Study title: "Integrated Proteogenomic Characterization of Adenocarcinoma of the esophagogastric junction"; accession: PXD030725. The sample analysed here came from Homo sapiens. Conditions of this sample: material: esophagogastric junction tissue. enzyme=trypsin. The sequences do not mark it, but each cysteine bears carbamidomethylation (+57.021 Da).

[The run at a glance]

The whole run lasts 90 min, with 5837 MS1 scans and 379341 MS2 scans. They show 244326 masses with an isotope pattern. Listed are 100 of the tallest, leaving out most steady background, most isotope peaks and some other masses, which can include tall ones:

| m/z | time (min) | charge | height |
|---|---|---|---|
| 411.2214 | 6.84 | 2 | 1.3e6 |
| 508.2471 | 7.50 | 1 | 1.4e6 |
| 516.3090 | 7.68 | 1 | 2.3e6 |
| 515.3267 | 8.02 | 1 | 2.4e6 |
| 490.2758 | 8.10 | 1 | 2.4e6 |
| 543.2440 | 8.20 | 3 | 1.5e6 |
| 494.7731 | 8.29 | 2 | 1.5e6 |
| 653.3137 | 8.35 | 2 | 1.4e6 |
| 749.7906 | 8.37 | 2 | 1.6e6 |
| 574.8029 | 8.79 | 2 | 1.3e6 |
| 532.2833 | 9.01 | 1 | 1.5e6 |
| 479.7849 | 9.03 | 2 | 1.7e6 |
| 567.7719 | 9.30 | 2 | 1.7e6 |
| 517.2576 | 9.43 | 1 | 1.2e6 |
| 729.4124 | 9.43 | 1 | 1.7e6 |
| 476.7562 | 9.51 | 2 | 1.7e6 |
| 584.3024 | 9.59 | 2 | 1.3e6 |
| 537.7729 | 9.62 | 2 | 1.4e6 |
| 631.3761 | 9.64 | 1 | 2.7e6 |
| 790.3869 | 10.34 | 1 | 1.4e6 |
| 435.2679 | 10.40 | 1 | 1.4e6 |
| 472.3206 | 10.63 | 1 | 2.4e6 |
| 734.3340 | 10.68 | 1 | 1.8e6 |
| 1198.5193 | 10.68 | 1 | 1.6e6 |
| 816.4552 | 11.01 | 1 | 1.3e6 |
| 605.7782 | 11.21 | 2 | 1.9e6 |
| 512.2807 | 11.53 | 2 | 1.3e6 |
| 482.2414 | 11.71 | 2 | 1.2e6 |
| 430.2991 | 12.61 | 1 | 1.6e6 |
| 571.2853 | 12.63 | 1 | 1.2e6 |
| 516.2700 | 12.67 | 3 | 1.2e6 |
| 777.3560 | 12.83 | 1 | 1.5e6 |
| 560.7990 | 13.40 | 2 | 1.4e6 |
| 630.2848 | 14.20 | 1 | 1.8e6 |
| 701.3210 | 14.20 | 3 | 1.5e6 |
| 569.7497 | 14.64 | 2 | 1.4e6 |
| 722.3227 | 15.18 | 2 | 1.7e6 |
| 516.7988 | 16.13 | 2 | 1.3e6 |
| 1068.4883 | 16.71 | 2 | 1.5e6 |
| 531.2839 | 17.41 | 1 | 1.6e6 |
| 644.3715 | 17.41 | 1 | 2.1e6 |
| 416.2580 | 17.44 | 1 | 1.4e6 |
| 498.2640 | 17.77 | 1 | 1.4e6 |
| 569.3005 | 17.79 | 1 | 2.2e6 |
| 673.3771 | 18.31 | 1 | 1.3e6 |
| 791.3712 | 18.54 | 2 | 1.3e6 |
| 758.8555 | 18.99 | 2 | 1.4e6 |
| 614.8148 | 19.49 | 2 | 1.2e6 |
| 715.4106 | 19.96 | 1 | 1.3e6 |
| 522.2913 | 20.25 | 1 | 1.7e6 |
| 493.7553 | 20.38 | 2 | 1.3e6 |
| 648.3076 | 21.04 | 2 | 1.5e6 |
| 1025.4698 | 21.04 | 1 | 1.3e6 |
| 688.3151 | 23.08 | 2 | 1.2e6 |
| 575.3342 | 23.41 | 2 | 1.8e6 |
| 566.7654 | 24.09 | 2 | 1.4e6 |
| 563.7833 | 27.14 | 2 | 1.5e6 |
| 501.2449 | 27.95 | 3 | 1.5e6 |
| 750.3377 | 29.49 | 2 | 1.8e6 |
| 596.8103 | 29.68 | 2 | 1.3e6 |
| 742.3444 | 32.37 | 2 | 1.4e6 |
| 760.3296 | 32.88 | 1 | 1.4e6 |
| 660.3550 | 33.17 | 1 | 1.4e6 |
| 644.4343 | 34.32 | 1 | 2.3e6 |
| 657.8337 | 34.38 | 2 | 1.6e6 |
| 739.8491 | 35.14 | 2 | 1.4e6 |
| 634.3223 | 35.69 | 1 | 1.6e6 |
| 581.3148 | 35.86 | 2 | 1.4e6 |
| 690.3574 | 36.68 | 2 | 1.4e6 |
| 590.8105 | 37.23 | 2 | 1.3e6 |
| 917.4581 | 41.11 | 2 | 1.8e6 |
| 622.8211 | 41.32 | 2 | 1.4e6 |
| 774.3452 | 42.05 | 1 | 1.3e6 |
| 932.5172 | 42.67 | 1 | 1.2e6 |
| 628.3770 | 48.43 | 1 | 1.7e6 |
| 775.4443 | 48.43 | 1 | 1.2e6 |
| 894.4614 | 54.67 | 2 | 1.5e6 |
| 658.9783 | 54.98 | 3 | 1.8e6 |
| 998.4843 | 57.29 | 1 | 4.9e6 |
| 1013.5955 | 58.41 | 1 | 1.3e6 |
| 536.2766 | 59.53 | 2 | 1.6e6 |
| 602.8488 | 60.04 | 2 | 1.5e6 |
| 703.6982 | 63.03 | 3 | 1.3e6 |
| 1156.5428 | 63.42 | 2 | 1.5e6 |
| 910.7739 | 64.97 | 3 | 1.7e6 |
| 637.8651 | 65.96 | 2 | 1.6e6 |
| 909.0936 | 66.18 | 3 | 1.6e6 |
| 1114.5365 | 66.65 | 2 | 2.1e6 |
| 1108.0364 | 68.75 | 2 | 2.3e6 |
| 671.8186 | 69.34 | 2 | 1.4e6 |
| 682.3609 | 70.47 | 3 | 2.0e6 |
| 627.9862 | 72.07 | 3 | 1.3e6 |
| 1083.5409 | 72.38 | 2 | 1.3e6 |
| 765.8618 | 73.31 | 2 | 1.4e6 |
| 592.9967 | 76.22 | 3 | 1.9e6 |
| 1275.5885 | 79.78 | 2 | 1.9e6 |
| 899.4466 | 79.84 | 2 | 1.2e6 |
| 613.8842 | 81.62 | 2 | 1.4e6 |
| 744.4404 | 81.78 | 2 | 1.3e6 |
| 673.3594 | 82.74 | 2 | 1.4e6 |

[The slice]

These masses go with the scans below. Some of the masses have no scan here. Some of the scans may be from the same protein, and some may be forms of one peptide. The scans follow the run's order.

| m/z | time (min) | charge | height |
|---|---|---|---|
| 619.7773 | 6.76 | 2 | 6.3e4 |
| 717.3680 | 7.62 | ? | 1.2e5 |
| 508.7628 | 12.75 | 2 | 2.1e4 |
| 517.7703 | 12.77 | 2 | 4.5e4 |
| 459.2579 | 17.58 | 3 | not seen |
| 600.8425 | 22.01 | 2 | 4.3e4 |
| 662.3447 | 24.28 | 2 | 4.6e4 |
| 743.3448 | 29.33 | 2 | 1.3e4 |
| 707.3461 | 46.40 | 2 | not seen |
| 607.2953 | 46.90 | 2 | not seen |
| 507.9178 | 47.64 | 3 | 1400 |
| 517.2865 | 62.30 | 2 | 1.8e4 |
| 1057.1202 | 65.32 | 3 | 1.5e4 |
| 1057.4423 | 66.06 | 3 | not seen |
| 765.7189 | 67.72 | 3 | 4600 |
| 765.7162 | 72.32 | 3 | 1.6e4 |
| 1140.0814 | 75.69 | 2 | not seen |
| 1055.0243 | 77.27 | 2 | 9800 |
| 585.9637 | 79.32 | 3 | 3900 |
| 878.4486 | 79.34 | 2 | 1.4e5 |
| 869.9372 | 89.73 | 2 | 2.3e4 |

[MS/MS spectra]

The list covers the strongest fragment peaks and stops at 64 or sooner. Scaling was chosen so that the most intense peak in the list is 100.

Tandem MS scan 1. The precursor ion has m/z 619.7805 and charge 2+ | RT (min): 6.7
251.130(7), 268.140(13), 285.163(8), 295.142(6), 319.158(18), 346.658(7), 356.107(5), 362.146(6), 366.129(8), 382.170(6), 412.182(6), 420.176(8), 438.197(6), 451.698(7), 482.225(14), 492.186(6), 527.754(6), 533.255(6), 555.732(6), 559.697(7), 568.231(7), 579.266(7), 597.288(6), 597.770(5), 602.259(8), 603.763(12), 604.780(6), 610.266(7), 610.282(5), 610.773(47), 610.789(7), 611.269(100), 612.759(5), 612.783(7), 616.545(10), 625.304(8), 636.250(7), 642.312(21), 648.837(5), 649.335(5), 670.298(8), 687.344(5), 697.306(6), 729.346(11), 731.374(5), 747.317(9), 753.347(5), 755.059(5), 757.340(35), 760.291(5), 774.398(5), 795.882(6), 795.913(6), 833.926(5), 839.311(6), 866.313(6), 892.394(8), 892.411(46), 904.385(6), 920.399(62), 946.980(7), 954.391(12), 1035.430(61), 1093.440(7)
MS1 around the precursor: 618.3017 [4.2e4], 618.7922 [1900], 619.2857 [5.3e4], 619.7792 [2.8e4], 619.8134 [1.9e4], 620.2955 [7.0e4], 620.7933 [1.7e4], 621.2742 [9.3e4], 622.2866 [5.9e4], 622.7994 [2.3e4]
Suggested sequence: QRPCQSYN[Deamidated]GK (0.95)
Identified fragments:
* 268.140 = b2-17
* 285.163 = b2
* 319.158 = y3
* 366.129 = internal SYN[Deamidated]
* 420.176 = y7-18(2+)
* 451.698 = b7-18(2+)
* 482.225 = y4
* 610.773 = prec-18(2+)
* 611.269 = prec-17(2+)
* 642.312 = a5
* 670.298 = b5
* 697.306 = y6
* 757.340 = b6
* 920.399 = b7
* 954.391 = y8
* 1035.430 = b8

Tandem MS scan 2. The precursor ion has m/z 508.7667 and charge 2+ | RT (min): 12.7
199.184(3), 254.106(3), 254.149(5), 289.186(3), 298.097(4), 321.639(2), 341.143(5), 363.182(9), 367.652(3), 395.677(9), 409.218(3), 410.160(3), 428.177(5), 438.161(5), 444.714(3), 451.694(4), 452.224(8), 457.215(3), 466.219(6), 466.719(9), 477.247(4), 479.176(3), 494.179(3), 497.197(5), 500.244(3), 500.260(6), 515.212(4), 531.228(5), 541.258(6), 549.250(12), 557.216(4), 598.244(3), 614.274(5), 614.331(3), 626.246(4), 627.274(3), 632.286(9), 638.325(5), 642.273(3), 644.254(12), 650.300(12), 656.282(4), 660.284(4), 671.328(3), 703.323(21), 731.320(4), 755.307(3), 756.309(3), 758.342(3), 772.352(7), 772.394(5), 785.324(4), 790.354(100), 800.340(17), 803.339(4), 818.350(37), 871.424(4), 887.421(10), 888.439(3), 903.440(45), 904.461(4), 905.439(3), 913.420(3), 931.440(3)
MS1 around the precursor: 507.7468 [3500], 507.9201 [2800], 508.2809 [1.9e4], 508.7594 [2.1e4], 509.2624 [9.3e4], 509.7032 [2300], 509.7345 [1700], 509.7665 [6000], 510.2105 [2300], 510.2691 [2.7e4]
Suggested sequence: LLSAT[Dehydrated]GESEK (0.70); or LLS[Dehydrated]ATGESEK (0.10); or other (0.20)
The fragments leave the site open.
Identified fragments, assuming the first:
* 341.143 = internal AT[Dehydrated]GE
* 363.182 = y3
* 395.677 = y8(2+)
* 452.224 = y9(2+)
* 549.250 = y5
* 614.274 = y6-18
* 632.286 = y6
* 703.323 = y7
* 772.352 = y8-18
* 790.354 = y8
* 903.440 = y9

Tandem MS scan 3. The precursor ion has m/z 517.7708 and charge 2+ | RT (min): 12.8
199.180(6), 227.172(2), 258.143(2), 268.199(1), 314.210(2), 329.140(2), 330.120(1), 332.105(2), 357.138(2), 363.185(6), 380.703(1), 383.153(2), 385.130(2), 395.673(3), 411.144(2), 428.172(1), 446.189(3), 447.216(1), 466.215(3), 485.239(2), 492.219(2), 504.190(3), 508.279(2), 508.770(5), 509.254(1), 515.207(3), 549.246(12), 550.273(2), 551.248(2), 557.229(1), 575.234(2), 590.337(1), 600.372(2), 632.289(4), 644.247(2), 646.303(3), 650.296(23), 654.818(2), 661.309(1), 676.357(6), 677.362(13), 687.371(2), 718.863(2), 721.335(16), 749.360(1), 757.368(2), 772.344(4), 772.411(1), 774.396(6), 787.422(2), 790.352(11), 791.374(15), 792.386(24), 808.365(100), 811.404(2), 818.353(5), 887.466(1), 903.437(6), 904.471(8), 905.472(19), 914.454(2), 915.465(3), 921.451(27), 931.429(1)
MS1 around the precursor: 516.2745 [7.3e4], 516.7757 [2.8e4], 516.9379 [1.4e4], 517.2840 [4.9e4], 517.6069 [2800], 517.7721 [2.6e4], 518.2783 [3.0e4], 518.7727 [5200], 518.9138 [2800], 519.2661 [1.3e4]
Suggested sequence: LLSATGESEK (0.99)
Identified fragments:
* 199.180 = a2
* 227.172 = b2
* 258.143 = y2-18
* 314.210 = b3
* 363.185 = y3
* 508.770 = prec-18(2+)
* 509.254 = prec-17(2+)
* 549.246 = y5
* 632.289 = y6-18
* 650.296 = y6
* 721.335 = y7
* 790.352 = y8-18
* 808.365 = y8
* 903.437 = y9-18
* 921.451 = y9

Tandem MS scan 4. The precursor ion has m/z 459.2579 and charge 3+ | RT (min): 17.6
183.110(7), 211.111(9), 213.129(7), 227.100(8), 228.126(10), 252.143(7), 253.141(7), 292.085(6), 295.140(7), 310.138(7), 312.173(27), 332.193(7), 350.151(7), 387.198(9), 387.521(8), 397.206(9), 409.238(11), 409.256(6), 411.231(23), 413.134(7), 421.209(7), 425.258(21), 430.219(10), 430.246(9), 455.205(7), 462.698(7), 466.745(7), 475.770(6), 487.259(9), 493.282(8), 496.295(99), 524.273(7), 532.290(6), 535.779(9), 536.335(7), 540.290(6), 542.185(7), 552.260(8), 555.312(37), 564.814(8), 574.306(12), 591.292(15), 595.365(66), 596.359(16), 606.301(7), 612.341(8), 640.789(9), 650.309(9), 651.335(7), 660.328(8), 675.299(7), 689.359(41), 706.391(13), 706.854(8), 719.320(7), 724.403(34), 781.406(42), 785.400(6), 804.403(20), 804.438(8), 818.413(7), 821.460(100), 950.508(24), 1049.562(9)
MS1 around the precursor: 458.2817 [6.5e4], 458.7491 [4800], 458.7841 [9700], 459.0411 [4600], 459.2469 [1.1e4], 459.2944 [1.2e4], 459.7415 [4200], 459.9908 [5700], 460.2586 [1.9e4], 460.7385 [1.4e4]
Suggested sequence: KTPVEPEVAIHR (0.99)
Identified fragments:
* 213.129 = y3(2+)
* 227.100 = internal EP
* 312.173 = y2
* 397.206 = internal PEVA
* 409.238 = b4-17
* 411.231 = y7(2+)
* 425.258 = y3
* 466.745 = y8-18(2+)
* 496.295 = y4
* 552.260 = internal PVEPE
* 555.312 = b5
* 564.814 = y10-18(2+)
* 595.365 = y5
* 706.391 = y6-18
* 724.403 = y6
* 781.406 = b7
* 804.438 = y7-17
* 821.460 = y7
* 950.508 = y8
* 1049.562 = y9

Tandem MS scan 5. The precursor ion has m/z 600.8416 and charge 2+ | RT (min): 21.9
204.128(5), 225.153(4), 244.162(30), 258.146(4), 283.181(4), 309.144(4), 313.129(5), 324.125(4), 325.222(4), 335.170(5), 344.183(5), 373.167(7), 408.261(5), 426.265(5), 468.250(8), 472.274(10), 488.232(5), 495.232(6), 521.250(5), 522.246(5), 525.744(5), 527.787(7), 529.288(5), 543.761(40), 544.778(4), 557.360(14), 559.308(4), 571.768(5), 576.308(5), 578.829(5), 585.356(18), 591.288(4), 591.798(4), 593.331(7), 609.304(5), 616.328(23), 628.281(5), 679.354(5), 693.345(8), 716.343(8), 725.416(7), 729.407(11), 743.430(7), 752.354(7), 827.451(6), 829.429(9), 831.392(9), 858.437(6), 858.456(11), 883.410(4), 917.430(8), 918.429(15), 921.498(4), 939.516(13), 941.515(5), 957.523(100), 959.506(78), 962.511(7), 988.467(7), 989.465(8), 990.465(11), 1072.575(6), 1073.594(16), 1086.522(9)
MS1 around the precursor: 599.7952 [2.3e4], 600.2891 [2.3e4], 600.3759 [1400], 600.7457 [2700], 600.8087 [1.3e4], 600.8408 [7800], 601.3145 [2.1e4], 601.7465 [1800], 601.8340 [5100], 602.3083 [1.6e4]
Suggested sequence: KLTELGTVDPK (0.99)
Identified fragments:
* 244.162 = y2
* 258.146 = internal GTV
* 325.222 = b3-18
* 373.167 = internal GTVD
* 472.274 = b4
* 527.787 = b10(2+)
* 557.360 = a5
* 559.308 = y5
* 585.356 = b5
* 616.328 = y6
* 725.416 = b7-18
* 729.407 = y7
* 743.430 = b7
* 858.456 = y8
* 939.516 = b9-18
* 957.523 = b9
* 959.506 = y9
* 1072.575 = y10

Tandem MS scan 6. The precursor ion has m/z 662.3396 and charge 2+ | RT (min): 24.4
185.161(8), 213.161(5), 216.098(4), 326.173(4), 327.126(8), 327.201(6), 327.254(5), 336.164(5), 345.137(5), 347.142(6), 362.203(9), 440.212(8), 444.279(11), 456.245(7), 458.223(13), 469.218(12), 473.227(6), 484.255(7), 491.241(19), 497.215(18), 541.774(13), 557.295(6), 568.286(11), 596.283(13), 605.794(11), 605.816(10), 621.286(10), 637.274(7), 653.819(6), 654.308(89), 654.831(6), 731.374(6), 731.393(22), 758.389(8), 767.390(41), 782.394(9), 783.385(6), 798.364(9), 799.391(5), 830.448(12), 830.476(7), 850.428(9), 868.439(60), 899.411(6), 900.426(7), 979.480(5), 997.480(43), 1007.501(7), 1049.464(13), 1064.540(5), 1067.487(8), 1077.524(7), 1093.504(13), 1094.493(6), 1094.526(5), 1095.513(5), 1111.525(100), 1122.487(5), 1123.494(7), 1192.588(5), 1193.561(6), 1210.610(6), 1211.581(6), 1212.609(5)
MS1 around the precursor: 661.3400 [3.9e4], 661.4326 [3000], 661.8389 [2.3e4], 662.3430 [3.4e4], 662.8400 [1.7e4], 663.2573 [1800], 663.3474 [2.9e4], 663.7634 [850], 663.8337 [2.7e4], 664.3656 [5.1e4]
Suggested sequence: IVNETLYENTK (0.99)
Identified fragments:
* 213.161 = b2
* 216.098 = internal NT
* 327.201 = b3
* 345.137 = internal NET
* 362.203 = y3
* 456.245 = b4
* 458.223 = internal NETL
* 473.227 = y4-18
* 491.241 = y4
* 557.295 = b5
* 605.794 = y10(2+)
* 637.274 = y5-17
* 653.819 = prec-17(2+)
* 654.308 = y5
* 767.390 = y6
* 850.428 = y7-18
* 868.439 = y7
* 979.480 = y8-18
* 997.480 = y8
* 1093.504 = y9-18
* 1094.493 = y9-17
* 1111.525 = y9
* 1192.588 = y10-18
* 1193.561 = y10-17
* 1210.610 = y10

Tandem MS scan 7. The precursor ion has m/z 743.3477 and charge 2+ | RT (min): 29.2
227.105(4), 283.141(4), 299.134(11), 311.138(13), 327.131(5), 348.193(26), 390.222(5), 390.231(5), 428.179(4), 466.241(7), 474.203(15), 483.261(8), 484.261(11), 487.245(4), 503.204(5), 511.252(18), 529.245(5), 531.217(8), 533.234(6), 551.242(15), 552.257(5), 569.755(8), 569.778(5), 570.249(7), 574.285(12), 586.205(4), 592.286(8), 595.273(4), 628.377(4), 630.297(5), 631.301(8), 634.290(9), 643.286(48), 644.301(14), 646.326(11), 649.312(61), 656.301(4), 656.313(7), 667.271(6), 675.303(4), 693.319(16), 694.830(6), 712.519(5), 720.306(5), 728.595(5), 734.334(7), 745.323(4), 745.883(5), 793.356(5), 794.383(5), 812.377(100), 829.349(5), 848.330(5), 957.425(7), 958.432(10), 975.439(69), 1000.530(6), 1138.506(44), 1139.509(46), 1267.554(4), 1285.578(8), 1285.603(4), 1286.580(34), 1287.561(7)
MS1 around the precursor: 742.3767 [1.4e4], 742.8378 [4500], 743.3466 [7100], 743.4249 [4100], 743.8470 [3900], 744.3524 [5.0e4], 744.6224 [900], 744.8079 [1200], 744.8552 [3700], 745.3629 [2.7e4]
Suggested sequence: TVFYYYGSDKDK (0.99)
Identified fragments:
* 283.141 = internal FY-28
* 311.138 = internal FY
* 327.131 = internal YY
* 348.193 = b3
* 390.231 = y3
* 474.203 = internal FYY
* 483.261 = a4
* 487.245 = y4-18
* 511.252 = b4
* 569.755 = y9(2+)
* 574.285 = y5-18
* 592.286 = y5
* 631.301 = y6-18
* 634.290 = y10-18(2+)
* 643.286 = y10(2+)
* 649.312 = y6
* 656.313 = b5-18
* 734.334 = prec-18(2+)
* 794.383 = y7-18
* 812.377 = y7
* 957.425 = y8-18
* 958.432 = y8-17
* 975.439 = y8
* 1138.506 = y9
* 1139.509 = y9+i
* 1267.554 = y10-18
* 1285.578 = y10

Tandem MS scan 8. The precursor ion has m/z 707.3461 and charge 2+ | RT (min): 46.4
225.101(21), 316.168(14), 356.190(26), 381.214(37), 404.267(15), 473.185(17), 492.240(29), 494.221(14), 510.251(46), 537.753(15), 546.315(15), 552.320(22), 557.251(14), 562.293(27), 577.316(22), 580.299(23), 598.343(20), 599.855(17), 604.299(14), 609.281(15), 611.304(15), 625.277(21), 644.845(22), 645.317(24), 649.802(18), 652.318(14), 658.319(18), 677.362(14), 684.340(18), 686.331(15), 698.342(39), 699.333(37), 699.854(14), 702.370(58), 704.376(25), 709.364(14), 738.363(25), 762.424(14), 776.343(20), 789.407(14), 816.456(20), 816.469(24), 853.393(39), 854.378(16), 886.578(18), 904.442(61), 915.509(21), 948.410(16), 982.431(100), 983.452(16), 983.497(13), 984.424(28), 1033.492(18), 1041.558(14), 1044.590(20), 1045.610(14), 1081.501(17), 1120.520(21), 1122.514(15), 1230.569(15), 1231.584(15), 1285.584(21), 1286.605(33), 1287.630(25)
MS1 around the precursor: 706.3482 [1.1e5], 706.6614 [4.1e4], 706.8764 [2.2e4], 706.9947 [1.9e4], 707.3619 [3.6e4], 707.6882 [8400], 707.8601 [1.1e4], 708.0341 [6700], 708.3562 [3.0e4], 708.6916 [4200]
Suggested sequence: KGFVEDLDESFK (0.99)
Identified fragments:
* 316.168 = b3-17
* 381.214 = y3
* 473.185 = internal EDLD
* 492.240 = y4-18
* 510.251 = y4
* 625.277 = y5
* 658.319 = b6-18
* 698.342 = prec-18(2+)
* 738.363 = y6
* 789.407 = b7
* 853.393 = y7
* 904.442 = b8
* 982.431 = y8
* 1033.492 = b9
* 1081.501 = y9
* 1120.520 = b10
* 1285.584 = y11

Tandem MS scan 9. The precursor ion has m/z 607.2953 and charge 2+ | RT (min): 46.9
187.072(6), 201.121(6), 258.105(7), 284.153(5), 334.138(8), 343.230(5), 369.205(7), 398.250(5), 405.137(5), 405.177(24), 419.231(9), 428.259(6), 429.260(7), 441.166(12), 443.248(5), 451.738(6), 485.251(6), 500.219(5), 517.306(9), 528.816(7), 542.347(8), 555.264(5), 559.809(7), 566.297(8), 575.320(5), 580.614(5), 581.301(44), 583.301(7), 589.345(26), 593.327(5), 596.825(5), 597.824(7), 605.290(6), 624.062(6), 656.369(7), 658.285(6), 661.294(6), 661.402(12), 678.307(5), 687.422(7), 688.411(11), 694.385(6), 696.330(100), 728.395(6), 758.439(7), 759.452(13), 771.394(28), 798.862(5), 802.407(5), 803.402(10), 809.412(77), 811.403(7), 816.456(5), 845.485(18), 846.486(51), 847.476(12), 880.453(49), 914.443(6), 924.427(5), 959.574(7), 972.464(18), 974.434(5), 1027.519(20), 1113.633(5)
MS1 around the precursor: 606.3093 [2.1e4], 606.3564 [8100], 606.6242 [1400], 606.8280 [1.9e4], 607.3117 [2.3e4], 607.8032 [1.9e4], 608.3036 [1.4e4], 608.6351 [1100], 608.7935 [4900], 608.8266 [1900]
Suggested sequence: GEFAIDGYSVR (0.99)
Identified fragments:
* 187.072 = b2
* 334.138 = b3
* 405.177 = b4
* 581.301 = y5
* 696.330 = y6
* 809.412 = y7
* 880.453 = y8
* 1027.519 = y9

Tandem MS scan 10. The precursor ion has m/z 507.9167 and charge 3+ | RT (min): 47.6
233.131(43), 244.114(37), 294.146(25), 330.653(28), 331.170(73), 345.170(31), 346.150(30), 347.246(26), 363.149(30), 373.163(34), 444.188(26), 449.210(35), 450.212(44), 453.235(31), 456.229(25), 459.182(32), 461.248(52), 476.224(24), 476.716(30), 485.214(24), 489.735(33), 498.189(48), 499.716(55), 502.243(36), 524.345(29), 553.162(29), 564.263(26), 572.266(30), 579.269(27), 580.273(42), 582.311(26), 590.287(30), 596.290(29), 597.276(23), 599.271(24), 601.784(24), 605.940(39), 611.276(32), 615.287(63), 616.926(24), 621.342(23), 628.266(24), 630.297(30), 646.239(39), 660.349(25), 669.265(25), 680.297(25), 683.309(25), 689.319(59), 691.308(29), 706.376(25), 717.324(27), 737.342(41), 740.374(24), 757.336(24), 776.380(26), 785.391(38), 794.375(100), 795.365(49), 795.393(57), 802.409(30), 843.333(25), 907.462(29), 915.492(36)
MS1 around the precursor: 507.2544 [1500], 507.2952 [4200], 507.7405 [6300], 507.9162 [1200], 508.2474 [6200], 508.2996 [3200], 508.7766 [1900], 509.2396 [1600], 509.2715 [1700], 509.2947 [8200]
Suggested sequence: KDHSFLGFEWQK (0.90)
Identified fragments:
* 444.188 = internal EWQ
* 450.212 = b4-18
* 461.248 = y3
* 502.243 = prec-17(3+)
* 590.287 = y4
* 597.276 = b5-18
* 615.287 = b5
* 776.380 = y6-18
* 785.391 = b7
* 794.375 = y6
* 907.462 = y7

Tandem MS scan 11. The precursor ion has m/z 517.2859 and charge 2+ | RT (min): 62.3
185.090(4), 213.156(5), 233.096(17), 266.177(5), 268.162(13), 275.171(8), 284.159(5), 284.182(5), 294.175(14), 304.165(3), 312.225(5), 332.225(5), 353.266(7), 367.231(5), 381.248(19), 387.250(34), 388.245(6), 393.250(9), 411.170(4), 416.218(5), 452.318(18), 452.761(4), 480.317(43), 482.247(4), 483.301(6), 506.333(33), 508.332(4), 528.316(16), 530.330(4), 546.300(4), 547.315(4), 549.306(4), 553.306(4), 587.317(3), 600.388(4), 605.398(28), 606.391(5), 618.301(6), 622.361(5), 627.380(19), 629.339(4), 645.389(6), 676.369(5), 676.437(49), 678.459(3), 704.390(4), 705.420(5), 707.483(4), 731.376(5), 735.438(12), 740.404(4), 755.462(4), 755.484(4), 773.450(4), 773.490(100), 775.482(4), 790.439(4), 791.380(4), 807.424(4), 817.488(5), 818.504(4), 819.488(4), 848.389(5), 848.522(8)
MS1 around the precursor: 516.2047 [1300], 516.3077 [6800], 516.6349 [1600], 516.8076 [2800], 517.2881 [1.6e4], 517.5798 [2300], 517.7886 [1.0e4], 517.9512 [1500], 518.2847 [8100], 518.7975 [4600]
Suggested sequence: EMPAVLVFK (0.99)
Identified fragments:
* 233.096 = a2
* 312.225 = internal VLV
* 381.248 = internal PAVL
* 387.250 = y7(2+)
* 393.250 = y3
* 411.170 = b4-18
* 452.761 = y8(2+)
* 480.317 = internal PAVLV
* 506.333 = y4
* 605.398 = y5
* 676.437 = y6
* 740.404 = b7
* 773.490 = y7

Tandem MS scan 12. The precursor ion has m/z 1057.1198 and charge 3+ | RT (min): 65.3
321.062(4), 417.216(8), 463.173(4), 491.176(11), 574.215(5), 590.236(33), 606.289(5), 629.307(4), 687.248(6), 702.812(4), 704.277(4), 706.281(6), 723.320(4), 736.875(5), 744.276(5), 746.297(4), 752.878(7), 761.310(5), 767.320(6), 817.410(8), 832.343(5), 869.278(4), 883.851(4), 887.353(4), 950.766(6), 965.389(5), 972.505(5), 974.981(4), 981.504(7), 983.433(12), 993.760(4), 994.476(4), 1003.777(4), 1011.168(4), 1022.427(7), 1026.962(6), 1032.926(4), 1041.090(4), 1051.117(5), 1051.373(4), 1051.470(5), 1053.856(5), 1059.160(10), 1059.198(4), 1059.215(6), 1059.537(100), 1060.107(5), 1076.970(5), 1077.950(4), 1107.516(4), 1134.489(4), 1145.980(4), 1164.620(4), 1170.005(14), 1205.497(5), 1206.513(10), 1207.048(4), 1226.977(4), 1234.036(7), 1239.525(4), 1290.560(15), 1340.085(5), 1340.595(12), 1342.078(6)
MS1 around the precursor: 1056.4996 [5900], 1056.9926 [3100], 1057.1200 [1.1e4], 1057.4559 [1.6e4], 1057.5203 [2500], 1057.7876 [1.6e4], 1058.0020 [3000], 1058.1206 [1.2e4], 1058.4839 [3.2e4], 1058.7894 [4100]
Suggested sequence: CCGLVNGAADWGNNFQHYPELCACLDK (0.90)
Identified fragments:
* 491.176 = b4
* 590.236 = b5
* 606.289 = y5
* 687.248 = b6-17
* 704.277 = b6
* 744.276 = b7-17
* 761.310 = b7
* 832.343 = b8
* 983.433 = y16(2+)
* 1003.777 = y26(3+)
* 1032.926 = b18(2+)
* 1051.117 = prec-18(3+)
* 1145.980 = b20(2+)
* 1290.560 = y22(2+)
* 1340.085 = y23(2+)
* 1340.595 = y23(2+)+i

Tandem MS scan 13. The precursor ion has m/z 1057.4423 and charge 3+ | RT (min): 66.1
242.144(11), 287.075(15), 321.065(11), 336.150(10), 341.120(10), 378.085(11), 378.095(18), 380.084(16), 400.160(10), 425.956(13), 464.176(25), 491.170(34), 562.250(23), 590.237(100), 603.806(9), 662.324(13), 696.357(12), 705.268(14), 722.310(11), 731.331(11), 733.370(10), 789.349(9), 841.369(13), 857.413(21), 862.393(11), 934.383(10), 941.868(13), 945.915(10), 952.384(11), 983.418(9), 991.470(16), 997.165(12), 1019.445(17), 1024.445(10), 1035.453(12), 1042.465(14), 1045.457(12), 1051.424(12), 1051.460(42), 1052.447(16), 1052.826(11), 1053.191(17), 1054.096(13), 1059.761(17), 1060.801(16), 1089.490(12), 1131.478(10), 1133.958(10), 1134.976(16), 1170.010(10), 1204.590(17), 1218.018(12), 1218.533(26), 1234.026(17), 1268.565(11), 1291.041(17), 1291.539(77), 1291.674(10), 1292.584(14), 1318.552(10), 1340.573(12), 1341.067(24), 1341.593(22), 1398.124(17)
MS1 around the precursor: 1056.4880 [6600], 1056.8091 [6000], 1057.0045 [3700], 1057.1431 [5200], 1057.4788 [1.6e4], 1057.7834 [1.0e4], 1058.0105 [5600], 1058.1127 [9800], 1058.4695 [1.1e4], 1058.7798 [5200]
Suggested sequence: CCGLVN[Deamidated]GAADWGNNFQHYPELCACLDK (0.45); or CCGLVNGAADWGNNFQ[Deamidated]HYPELCACLDK (0.15); or CCGLVNGAADWGN[Deamidated]NFQHYPELCACLDK (0.15); or CCGLVNGAADWGNN[Deamidated]FQHYPELCACLDK (0.15)
The fragments leave the site open.
Identified fragments, assuming the first:
* 321.065 = b2
* 378.095 = b3
* 491.170 = b4
* 590.237 = b5
* 705.268 = b6
* 862.393 = y7-17
* 945.915 = y15-18(2+)
* 983.418 = y16(2+)
* 1051.460 = prec-18(3+)
* 1133.958 = y18(2+)
* 1268.565 = y10
* 1291.041 = y22(2+)
* 1318.552 = b23(2+)
* 1340.573 = y23(2+)
* 1341.067 = y23(2+)+i

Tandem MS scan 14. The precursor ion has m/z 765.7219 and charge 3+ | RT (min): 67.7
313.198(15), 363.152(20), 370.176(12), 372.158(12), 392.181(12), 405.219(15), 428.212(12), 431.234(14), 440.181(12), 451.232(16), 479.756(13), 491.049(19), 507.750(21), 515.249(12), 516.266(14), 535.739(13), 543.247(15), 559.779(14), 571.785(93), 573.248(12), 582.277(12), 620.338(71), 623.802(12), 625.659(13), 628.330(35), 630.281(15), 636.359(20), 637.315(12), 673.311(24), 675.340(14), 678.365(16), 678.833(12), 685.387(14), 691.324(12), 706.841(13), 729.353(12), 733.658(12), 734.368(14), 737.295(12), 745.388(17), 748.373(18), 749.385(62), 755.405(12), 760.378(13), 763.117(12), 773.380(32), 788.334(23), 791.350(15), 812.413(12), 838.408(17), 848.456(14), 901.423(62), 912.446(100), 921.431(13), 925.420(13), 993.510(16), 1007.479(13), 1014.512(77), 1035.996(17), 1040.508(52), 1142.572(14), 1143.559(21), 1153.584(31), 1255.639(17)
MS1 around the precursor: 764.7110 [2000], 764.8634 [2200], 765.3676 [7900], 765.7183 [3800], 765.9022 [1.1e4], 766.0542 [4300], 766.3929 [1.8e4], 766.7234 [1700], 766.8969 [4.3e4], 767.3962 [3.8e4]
Suggested sequence: MLHYQDLLQLQYEGVAVM[Oxidation]K (0.99)
Identified fragments:
* 507.750 = b8(2+)
* 571.785 = b9(2+)
* 620.338 = y6
* 628.330 = b10(2+)
* 673.311 = b5
* 685.387 = y7-64
* 749.385 = y7
* 788.334 = b6
* 838.408 = b13(2+)
* 901.423 = b7
* 912.446 = y8
* 1014.512 = b8
* 1040.508 = y9
* 1142.572 = b9
* 1153.584 = y10
* 1255.639 = b10

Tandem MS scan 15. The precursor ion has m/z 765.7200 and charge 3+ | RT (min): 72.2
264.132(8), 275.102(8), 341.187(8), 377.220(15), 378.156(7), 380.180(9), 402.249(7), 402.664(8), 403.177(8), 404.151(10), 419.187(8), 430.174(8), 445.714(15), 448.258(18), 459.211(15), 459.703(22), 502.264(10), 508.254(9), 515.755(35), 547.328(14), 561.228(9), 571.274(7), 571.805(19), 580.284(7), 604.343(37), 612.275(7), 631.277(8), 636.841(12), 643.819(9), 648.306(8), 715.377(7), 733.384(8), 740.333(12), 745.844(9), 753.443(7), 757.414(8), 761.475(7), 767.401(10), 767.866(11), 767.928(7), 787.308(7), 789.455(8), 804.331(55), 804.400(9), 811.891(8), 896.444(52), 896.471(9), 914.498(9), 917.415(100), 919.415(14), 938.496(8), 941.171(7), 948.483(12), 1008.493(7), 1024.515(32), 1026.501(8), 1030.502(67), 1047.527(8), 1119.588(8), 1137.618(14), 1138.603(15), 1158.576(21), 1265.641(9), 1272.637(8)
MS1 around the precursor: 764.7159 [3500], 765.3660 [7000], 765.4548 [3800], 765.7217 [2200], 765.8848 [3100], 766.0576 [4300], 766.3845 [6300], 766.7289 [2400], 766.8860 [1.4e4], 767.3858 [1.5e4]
Suggested sequence: M[Oxidation]LHYQDLLQLQYEGVAVMK (0.95)
Identified fragments:
* 377.220 = y3
* 380.180 = b3-18
* 402.664 = b6(2+)
* 448.258 = y4
* 459.211 = b7(2+)
* 515.755 = b8(2+)
* 547.328 = y5
* 571.274 = b9-17(2+)
* 604.343 = y6
* 715.377 = y7-18
* 733.384 = y7
* 740.333 = b6-64
* 787.308 = b6-17
* 804.331 = b6
* 896.444 = y8
* 917.415 = b7
* 1024.515 = y9
* 1030.502 = b8
* 1119.588 = y10-18
* 1137.618 = y10
* 1158.576 = b9
* 1265.641 = y11

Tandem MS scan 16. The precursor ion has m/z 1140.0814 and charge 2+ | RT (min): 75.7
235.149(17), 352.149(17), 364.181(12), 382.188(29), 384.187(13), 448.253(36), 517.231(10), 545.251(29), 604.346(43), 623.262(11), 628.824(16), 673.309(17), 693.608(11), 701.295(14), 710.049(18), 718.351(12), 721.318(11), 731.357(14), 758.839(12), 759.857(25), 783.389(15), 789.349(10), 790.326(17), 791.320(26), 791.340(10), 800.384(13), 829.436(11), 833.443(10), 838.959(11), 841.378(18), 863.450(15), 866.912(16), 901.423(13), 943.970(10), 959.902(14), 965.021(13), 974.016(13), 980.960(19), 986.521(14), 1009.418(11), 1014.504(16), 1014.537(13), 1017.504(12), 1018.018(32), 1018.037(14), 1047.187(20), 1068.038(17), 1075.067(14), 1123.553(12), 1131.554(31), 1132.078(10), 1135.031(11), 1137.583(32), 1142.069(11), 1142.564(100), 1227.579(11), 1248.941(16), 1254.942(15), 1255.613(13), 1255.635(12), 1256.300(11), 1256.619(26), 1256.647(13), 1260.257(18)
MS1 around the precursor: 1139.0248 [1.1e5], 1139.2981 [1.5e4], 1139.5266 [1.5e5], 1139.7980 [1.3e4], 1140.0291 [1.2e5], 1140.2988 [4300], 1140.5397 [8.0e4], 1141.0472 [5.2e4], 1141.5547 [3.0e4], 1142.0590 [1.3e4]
Relative to scan 15, the neutral mass is about 15.99 Da lighter. The peaks in common include that scan's y4 and y6. Shifted by that mass: scan 15's b7 to 901.423, b8 to 1014.504, b9 to 1142.564.
Suggested sequence: MLHYQDLLQLQYEGVAVMK (0.99)
Identified fragments:
* 364.181 = b3-18
* 382.188 = b3
* 448.253 = y4
* 545.251 = b4
* 604.346 = y6
* 673.309 = b5
* 866.912 = b14(2+)
* 901.423 = b7
* 1014.504 = b8
* 1018.018 = y17(2+)
* 1131.554 = prec-17(2+)
* 1137.583 = y10
* 1142.564 = b9
* 1255.635 = b10
* 1256.647 = b10+i

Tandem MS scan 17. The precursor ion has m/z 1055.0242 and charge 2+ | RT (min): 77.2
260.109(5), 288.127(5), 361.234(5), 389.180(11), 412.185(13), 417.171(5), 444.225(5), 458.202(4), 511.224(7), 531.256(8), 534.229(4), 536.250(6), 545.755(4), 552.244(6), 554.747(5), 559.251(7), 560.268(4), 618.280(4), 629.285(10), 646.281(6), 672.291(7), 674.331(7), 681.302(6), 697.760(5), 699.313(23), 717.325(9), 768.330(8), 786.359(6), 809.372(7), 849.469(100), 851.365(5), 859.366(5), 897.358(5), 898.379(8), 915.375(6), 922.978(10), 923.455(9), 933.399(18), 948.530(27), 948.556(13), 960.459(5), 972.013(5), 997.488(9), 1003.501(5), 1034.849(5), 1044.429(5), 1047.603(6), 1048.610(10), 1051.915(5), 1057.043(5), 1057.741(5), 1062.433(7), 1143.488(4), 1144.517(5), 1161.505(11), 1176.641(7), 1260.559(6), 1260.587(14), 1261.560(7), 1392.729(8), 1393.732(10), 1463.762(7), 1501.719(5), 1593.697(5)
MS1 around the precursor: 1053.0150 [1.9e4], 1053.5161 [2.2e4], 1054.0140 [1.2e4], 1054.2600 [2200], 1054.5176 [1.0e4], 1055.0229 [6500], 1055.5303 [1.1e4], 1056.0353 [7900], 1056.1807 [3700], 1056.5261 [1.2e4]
Suggested sequence: TYFFSASEEVVPEYVTLK (0.99)
Identified fragments:
* 412.185 = b3
* 458.202 = internal YFF
* 531.256 = a4
* 559.251 = b4
* 646.281 = b5
* 699.313 = b6-18
* 717.325 = b6
* 786.359 = b7-18
* 849.469 = y7
* 915.375 = b8-18
* 922.978 = y16(2+)
* 933.399 = b8
* 948.530 = y8
* 1044.429 = b9-18
* 1047.603 = y9
* 1062.433 = b9
* 1143.488 = b10-18
* 1161.505 = b10
* 1176.641 = y10
* 1260.587 = b11
* 1392.729 = y12
* 1393.732 = y12+i
* 1463.762 = y13

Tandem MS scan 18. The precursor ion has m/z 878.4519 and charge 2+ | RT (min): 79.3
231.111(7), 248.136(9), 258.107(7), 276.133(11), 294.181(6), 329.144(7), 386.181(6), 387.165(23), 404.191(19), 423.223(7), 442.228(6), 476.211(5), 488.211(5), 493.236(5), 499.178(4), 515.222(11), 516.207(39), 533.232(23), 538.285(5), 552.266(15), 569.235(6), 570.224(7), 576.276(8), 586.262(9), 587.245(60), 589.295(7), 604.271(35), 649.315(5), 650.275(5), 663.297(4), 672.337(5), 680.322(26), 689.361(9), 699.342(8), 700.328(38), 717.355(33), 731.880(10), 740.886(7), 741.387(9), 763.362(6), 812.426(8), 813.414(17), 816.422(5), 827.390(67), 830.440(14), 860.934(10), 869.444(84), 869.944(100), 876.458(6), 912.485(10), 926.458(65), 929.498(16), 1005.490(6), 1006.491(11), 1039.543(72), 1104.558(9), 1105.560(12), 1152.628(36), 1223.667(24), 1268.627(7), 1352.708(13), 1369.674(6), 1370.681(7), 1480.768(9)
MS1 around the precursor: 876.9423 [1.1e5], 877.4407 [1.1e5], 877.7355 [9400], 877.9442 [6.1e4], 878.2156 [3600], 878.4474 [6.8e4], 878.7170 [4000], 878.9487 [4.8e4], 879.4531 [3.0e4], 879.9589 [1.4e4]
Suggested sequence: QFQEAIIVFQEEFK (0.99)
Identified fragments:
* 248.136 = a2
* 258.107 = internal QE
* 276.133 = b2
* 294.181 = y2
* 329.144 = internal QEA
* 386.181 = b3-18
* 387.165 = b3-17
* 404.191 = b3
* 423.223 = y3
* 442.228 = internal QEAI
* 476.211 = internal FQEA
* 515.222 = b4-18
* 516.207 = b4-17
* 533.232 = b4
* 552.266 = y4
* 576.276 = a5
* 586.262 = b5-18
* 587.245 = b5-17
* 604.271 = b5
* 663.297 = y5-17
* 680.322 = y5
* 689.361 = a6
* 699.342 = b6-18
* 700.328 = b6-17
* 717.355 = b6
* 731.880 = y12-18(2+)
* 740.886 = y12(2+)
* 741.387 = y12(2+)+i
* 812.426 = b7-18
* 813.414 = b7-17
* 827.390 = y6
* 830.440 = b7
* 869.444 = prec-18(2+)
* 869.944 = prec-18(2+)+i
* 912.485 = b8-17
* 926.458 = y7
* 929.498 = b8
* 1039.543 = y8
* 1152.628 = y9
* 1223.667 = y10
* 1352.708 = y11
* 1480.768 = y12
Likely co-fragmented peptide: VGEVTYVELLMDAEGK [z=2] - b6 649.315, y6 650.275, y7 763.362, y9 1005.490, y10 1104.558

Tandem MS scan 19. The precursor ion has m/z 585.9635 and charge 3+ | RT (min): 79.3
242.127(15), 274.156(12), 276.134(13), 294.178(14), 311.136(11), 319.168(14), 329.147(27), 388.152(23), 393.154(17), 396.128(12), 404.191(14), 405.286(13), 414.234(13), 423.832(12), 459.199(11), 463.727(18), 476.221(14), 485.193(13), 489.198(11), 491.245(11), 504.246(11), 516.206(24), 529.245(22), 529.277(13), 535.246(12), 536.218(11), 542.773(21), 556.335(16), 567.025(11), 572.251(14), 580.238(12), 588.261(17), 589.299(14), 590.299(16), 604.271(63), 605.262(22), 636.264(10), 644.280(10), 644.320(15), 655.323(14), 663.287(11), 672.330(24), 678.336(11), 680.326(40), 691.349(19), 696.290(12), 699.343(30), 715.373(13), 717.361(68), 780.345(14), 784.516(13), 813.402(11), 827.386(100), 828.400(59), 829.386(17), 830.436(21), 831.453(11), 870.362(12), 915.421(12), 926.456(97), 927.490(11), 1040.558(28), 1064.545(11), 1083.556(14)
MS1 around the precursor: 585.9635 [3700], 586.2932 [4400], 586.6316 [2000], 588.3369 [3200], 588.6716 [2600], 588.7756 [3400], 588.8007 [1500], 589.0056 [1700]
The same neutral mass as scan 18, in a different charge state and at about the same time. Recurring here: that scan's b3, b5, b6, b7, y2, y5, y6 and y7.
Suggested sequence: QFQEAIIVFQEEFK (0.99)
Identified fragments:
* 276.134 = b2
* 294.178 = y2
* 311.136 = internal QEA-18
* 329.147 = internal QEA
* 404.191 = b3
* 463.727 = y7(2+)
* 504.246 = internal VFQE
* 516.206 = b4-17
* 535.246 = y4-17
* 604.271 = b5
* 663.287 = y5-17
* 680.326 = y5
* 699.343 = b6-18
* 717.361 = b6
* 813.402 = b7-17
* 827.386 = y6
* 830.436 = b7
* 926.456 = y7

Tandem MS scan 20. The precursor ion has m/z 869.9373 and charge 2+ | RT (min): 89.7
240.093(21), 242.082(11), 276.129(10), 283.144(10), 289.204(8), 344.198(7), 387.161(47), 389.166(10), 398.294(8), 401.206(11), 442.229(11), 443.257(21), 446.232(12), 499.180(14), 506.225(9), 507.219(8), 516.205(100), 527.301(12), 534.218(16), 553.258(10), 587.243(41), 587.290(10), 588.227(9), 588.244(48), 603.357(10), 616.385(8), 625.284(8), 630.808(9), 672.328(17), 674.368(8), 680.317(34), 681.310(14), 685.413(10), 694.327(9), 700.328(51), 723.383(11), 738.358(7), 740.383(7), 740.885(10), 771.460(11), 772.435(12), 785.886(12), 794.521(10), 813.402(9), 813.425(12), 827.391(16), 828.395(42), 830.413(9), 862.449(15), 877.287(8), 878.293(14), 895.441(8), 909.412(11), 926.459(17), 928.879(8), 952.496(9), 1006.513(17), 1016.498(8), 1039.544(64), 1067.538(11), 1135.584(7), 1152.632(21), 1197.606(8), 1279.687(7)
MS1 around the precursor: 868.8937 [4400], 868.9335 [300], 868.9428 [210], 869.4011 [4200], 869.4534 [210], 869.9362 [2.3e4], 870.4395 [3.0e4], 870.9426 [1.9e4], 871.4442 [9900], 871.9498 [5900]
Compared with scan 19, the neutral mass is about 17.01 Da lighter. Shared peaks include that scan's y5, y6 and y7.
Suggested sequence: [Gln->pyro-Glu]-QFQEAIIVFQEEFK (0.99)
Identified fragments:
* 242.082 = b2-17
* 387.161 = b3
* 442.229 = internal QEAI
* 499.180 = b4-17
* 516.205 = b4
* 534.218 = internal FQEE
* 587.243 = b5
* 680.317 = y5
* 700.328 = b6
* 740.885 = y12(2+)
* 827.391 = y6
* 895.441 = b8-17
* 926.459 = y7
* 1039.544 = y8
* 1135.584 = y9-17
* 1152.632 = y9

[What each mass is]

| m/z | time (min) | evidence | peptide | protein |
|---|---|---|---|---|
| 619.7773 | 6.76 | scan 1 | QRPCQSYN[Deamidated]GK | TSPAN8 |
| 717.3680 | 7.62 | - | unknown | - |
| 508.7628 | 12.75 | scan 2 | LLSAT[Dehydrated]GESEK (uncertain) | TSPAN8, if the peptide is right |
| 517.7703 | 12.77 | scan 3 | LLSATGESEK | TSPAN8 |
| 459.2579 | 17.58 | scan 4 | KTPVEPEVAIHR | RPS20 |
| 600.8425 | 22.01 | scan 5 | KLTELGTVDPK | IQGAP1 |
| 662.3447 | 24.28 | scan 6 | IVNETLYENTK | TSPAN8 |
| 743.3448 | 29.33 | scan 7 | TVFYYYGSDKDK | SKAP2 |
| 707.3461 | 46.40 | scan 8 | KGFVEDLDESFK | TMX3 |
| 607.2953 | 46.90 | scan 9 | GEFAIDGYSVR | SKAP2 |
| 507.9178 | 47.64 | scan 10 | KDHSFLGFEWQK | SKAP2 |
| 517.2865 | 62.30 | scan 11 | EMPAVLVFK | TMX3 |
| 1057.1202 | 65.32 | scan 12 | CCGLVNGAADWGNNFQHYPELCACLDK | TSPAN8 |
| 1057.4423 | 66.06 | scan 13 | CCGLVN[Deamidated]GAADWGNNFQHYPELCACLDK (site uncertain) | TSPAN8 |
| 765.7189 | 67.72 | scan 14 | MLHYQDLLQLQYEGVAVM[Oxidation]K | IQGAP1 |
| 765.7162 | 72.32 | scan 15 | M[Oxidation]LHYQDLLQLQYEGVAVMK | IQGAP1 |
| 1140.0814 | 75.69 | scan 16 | MLHYQDLLQLQYEGVAVMK | IQGAP1 |
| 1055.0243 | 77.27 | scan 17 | TYFFSASEEVVPEYVTLK | TMX3 |
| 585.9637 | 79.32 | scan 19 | QFQEAIIVFQEEFK | TSPAN8 |
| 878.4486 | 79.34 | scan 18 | QFQEAIIVFQEEFK | TSPAN8 |
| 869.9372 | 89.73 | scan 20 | [Gln->pyro-Glu]-QFQEAIIVFQEEFK | TSPAN8 |

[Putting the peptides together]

- Scans 1, 3, 6, 12, 13, 18, 19 and 20: 5 peptides of Tetraspanin-8 (TSPAN8, P19075). These scans cover residues 116-187 of its 237 residues. Scan 2 may belong here too.
- Scans 5, 14, 15 and 16: 2 peptides of Ras GTPase-activating-like protein IQGAP1 (IQGAP1, P46940). These scans cover residues 1465-1475 and 1616-1634 of its 1657 residues.
- Scans 7, 9 and 10: 3 peptides of Src kinase-associated phosphoprotein 2 (SKAP2, O75563). These scans cover residues 128-139, 147-158 and 162-172 of its 359 residues.
- Scans 8, 11 and 17: 3 peptides of Protein disulfide-isomerase TMX3 (TMX3, Q96JJ7). These scans cover residues 25-36 and 178-204 of its 454 residues.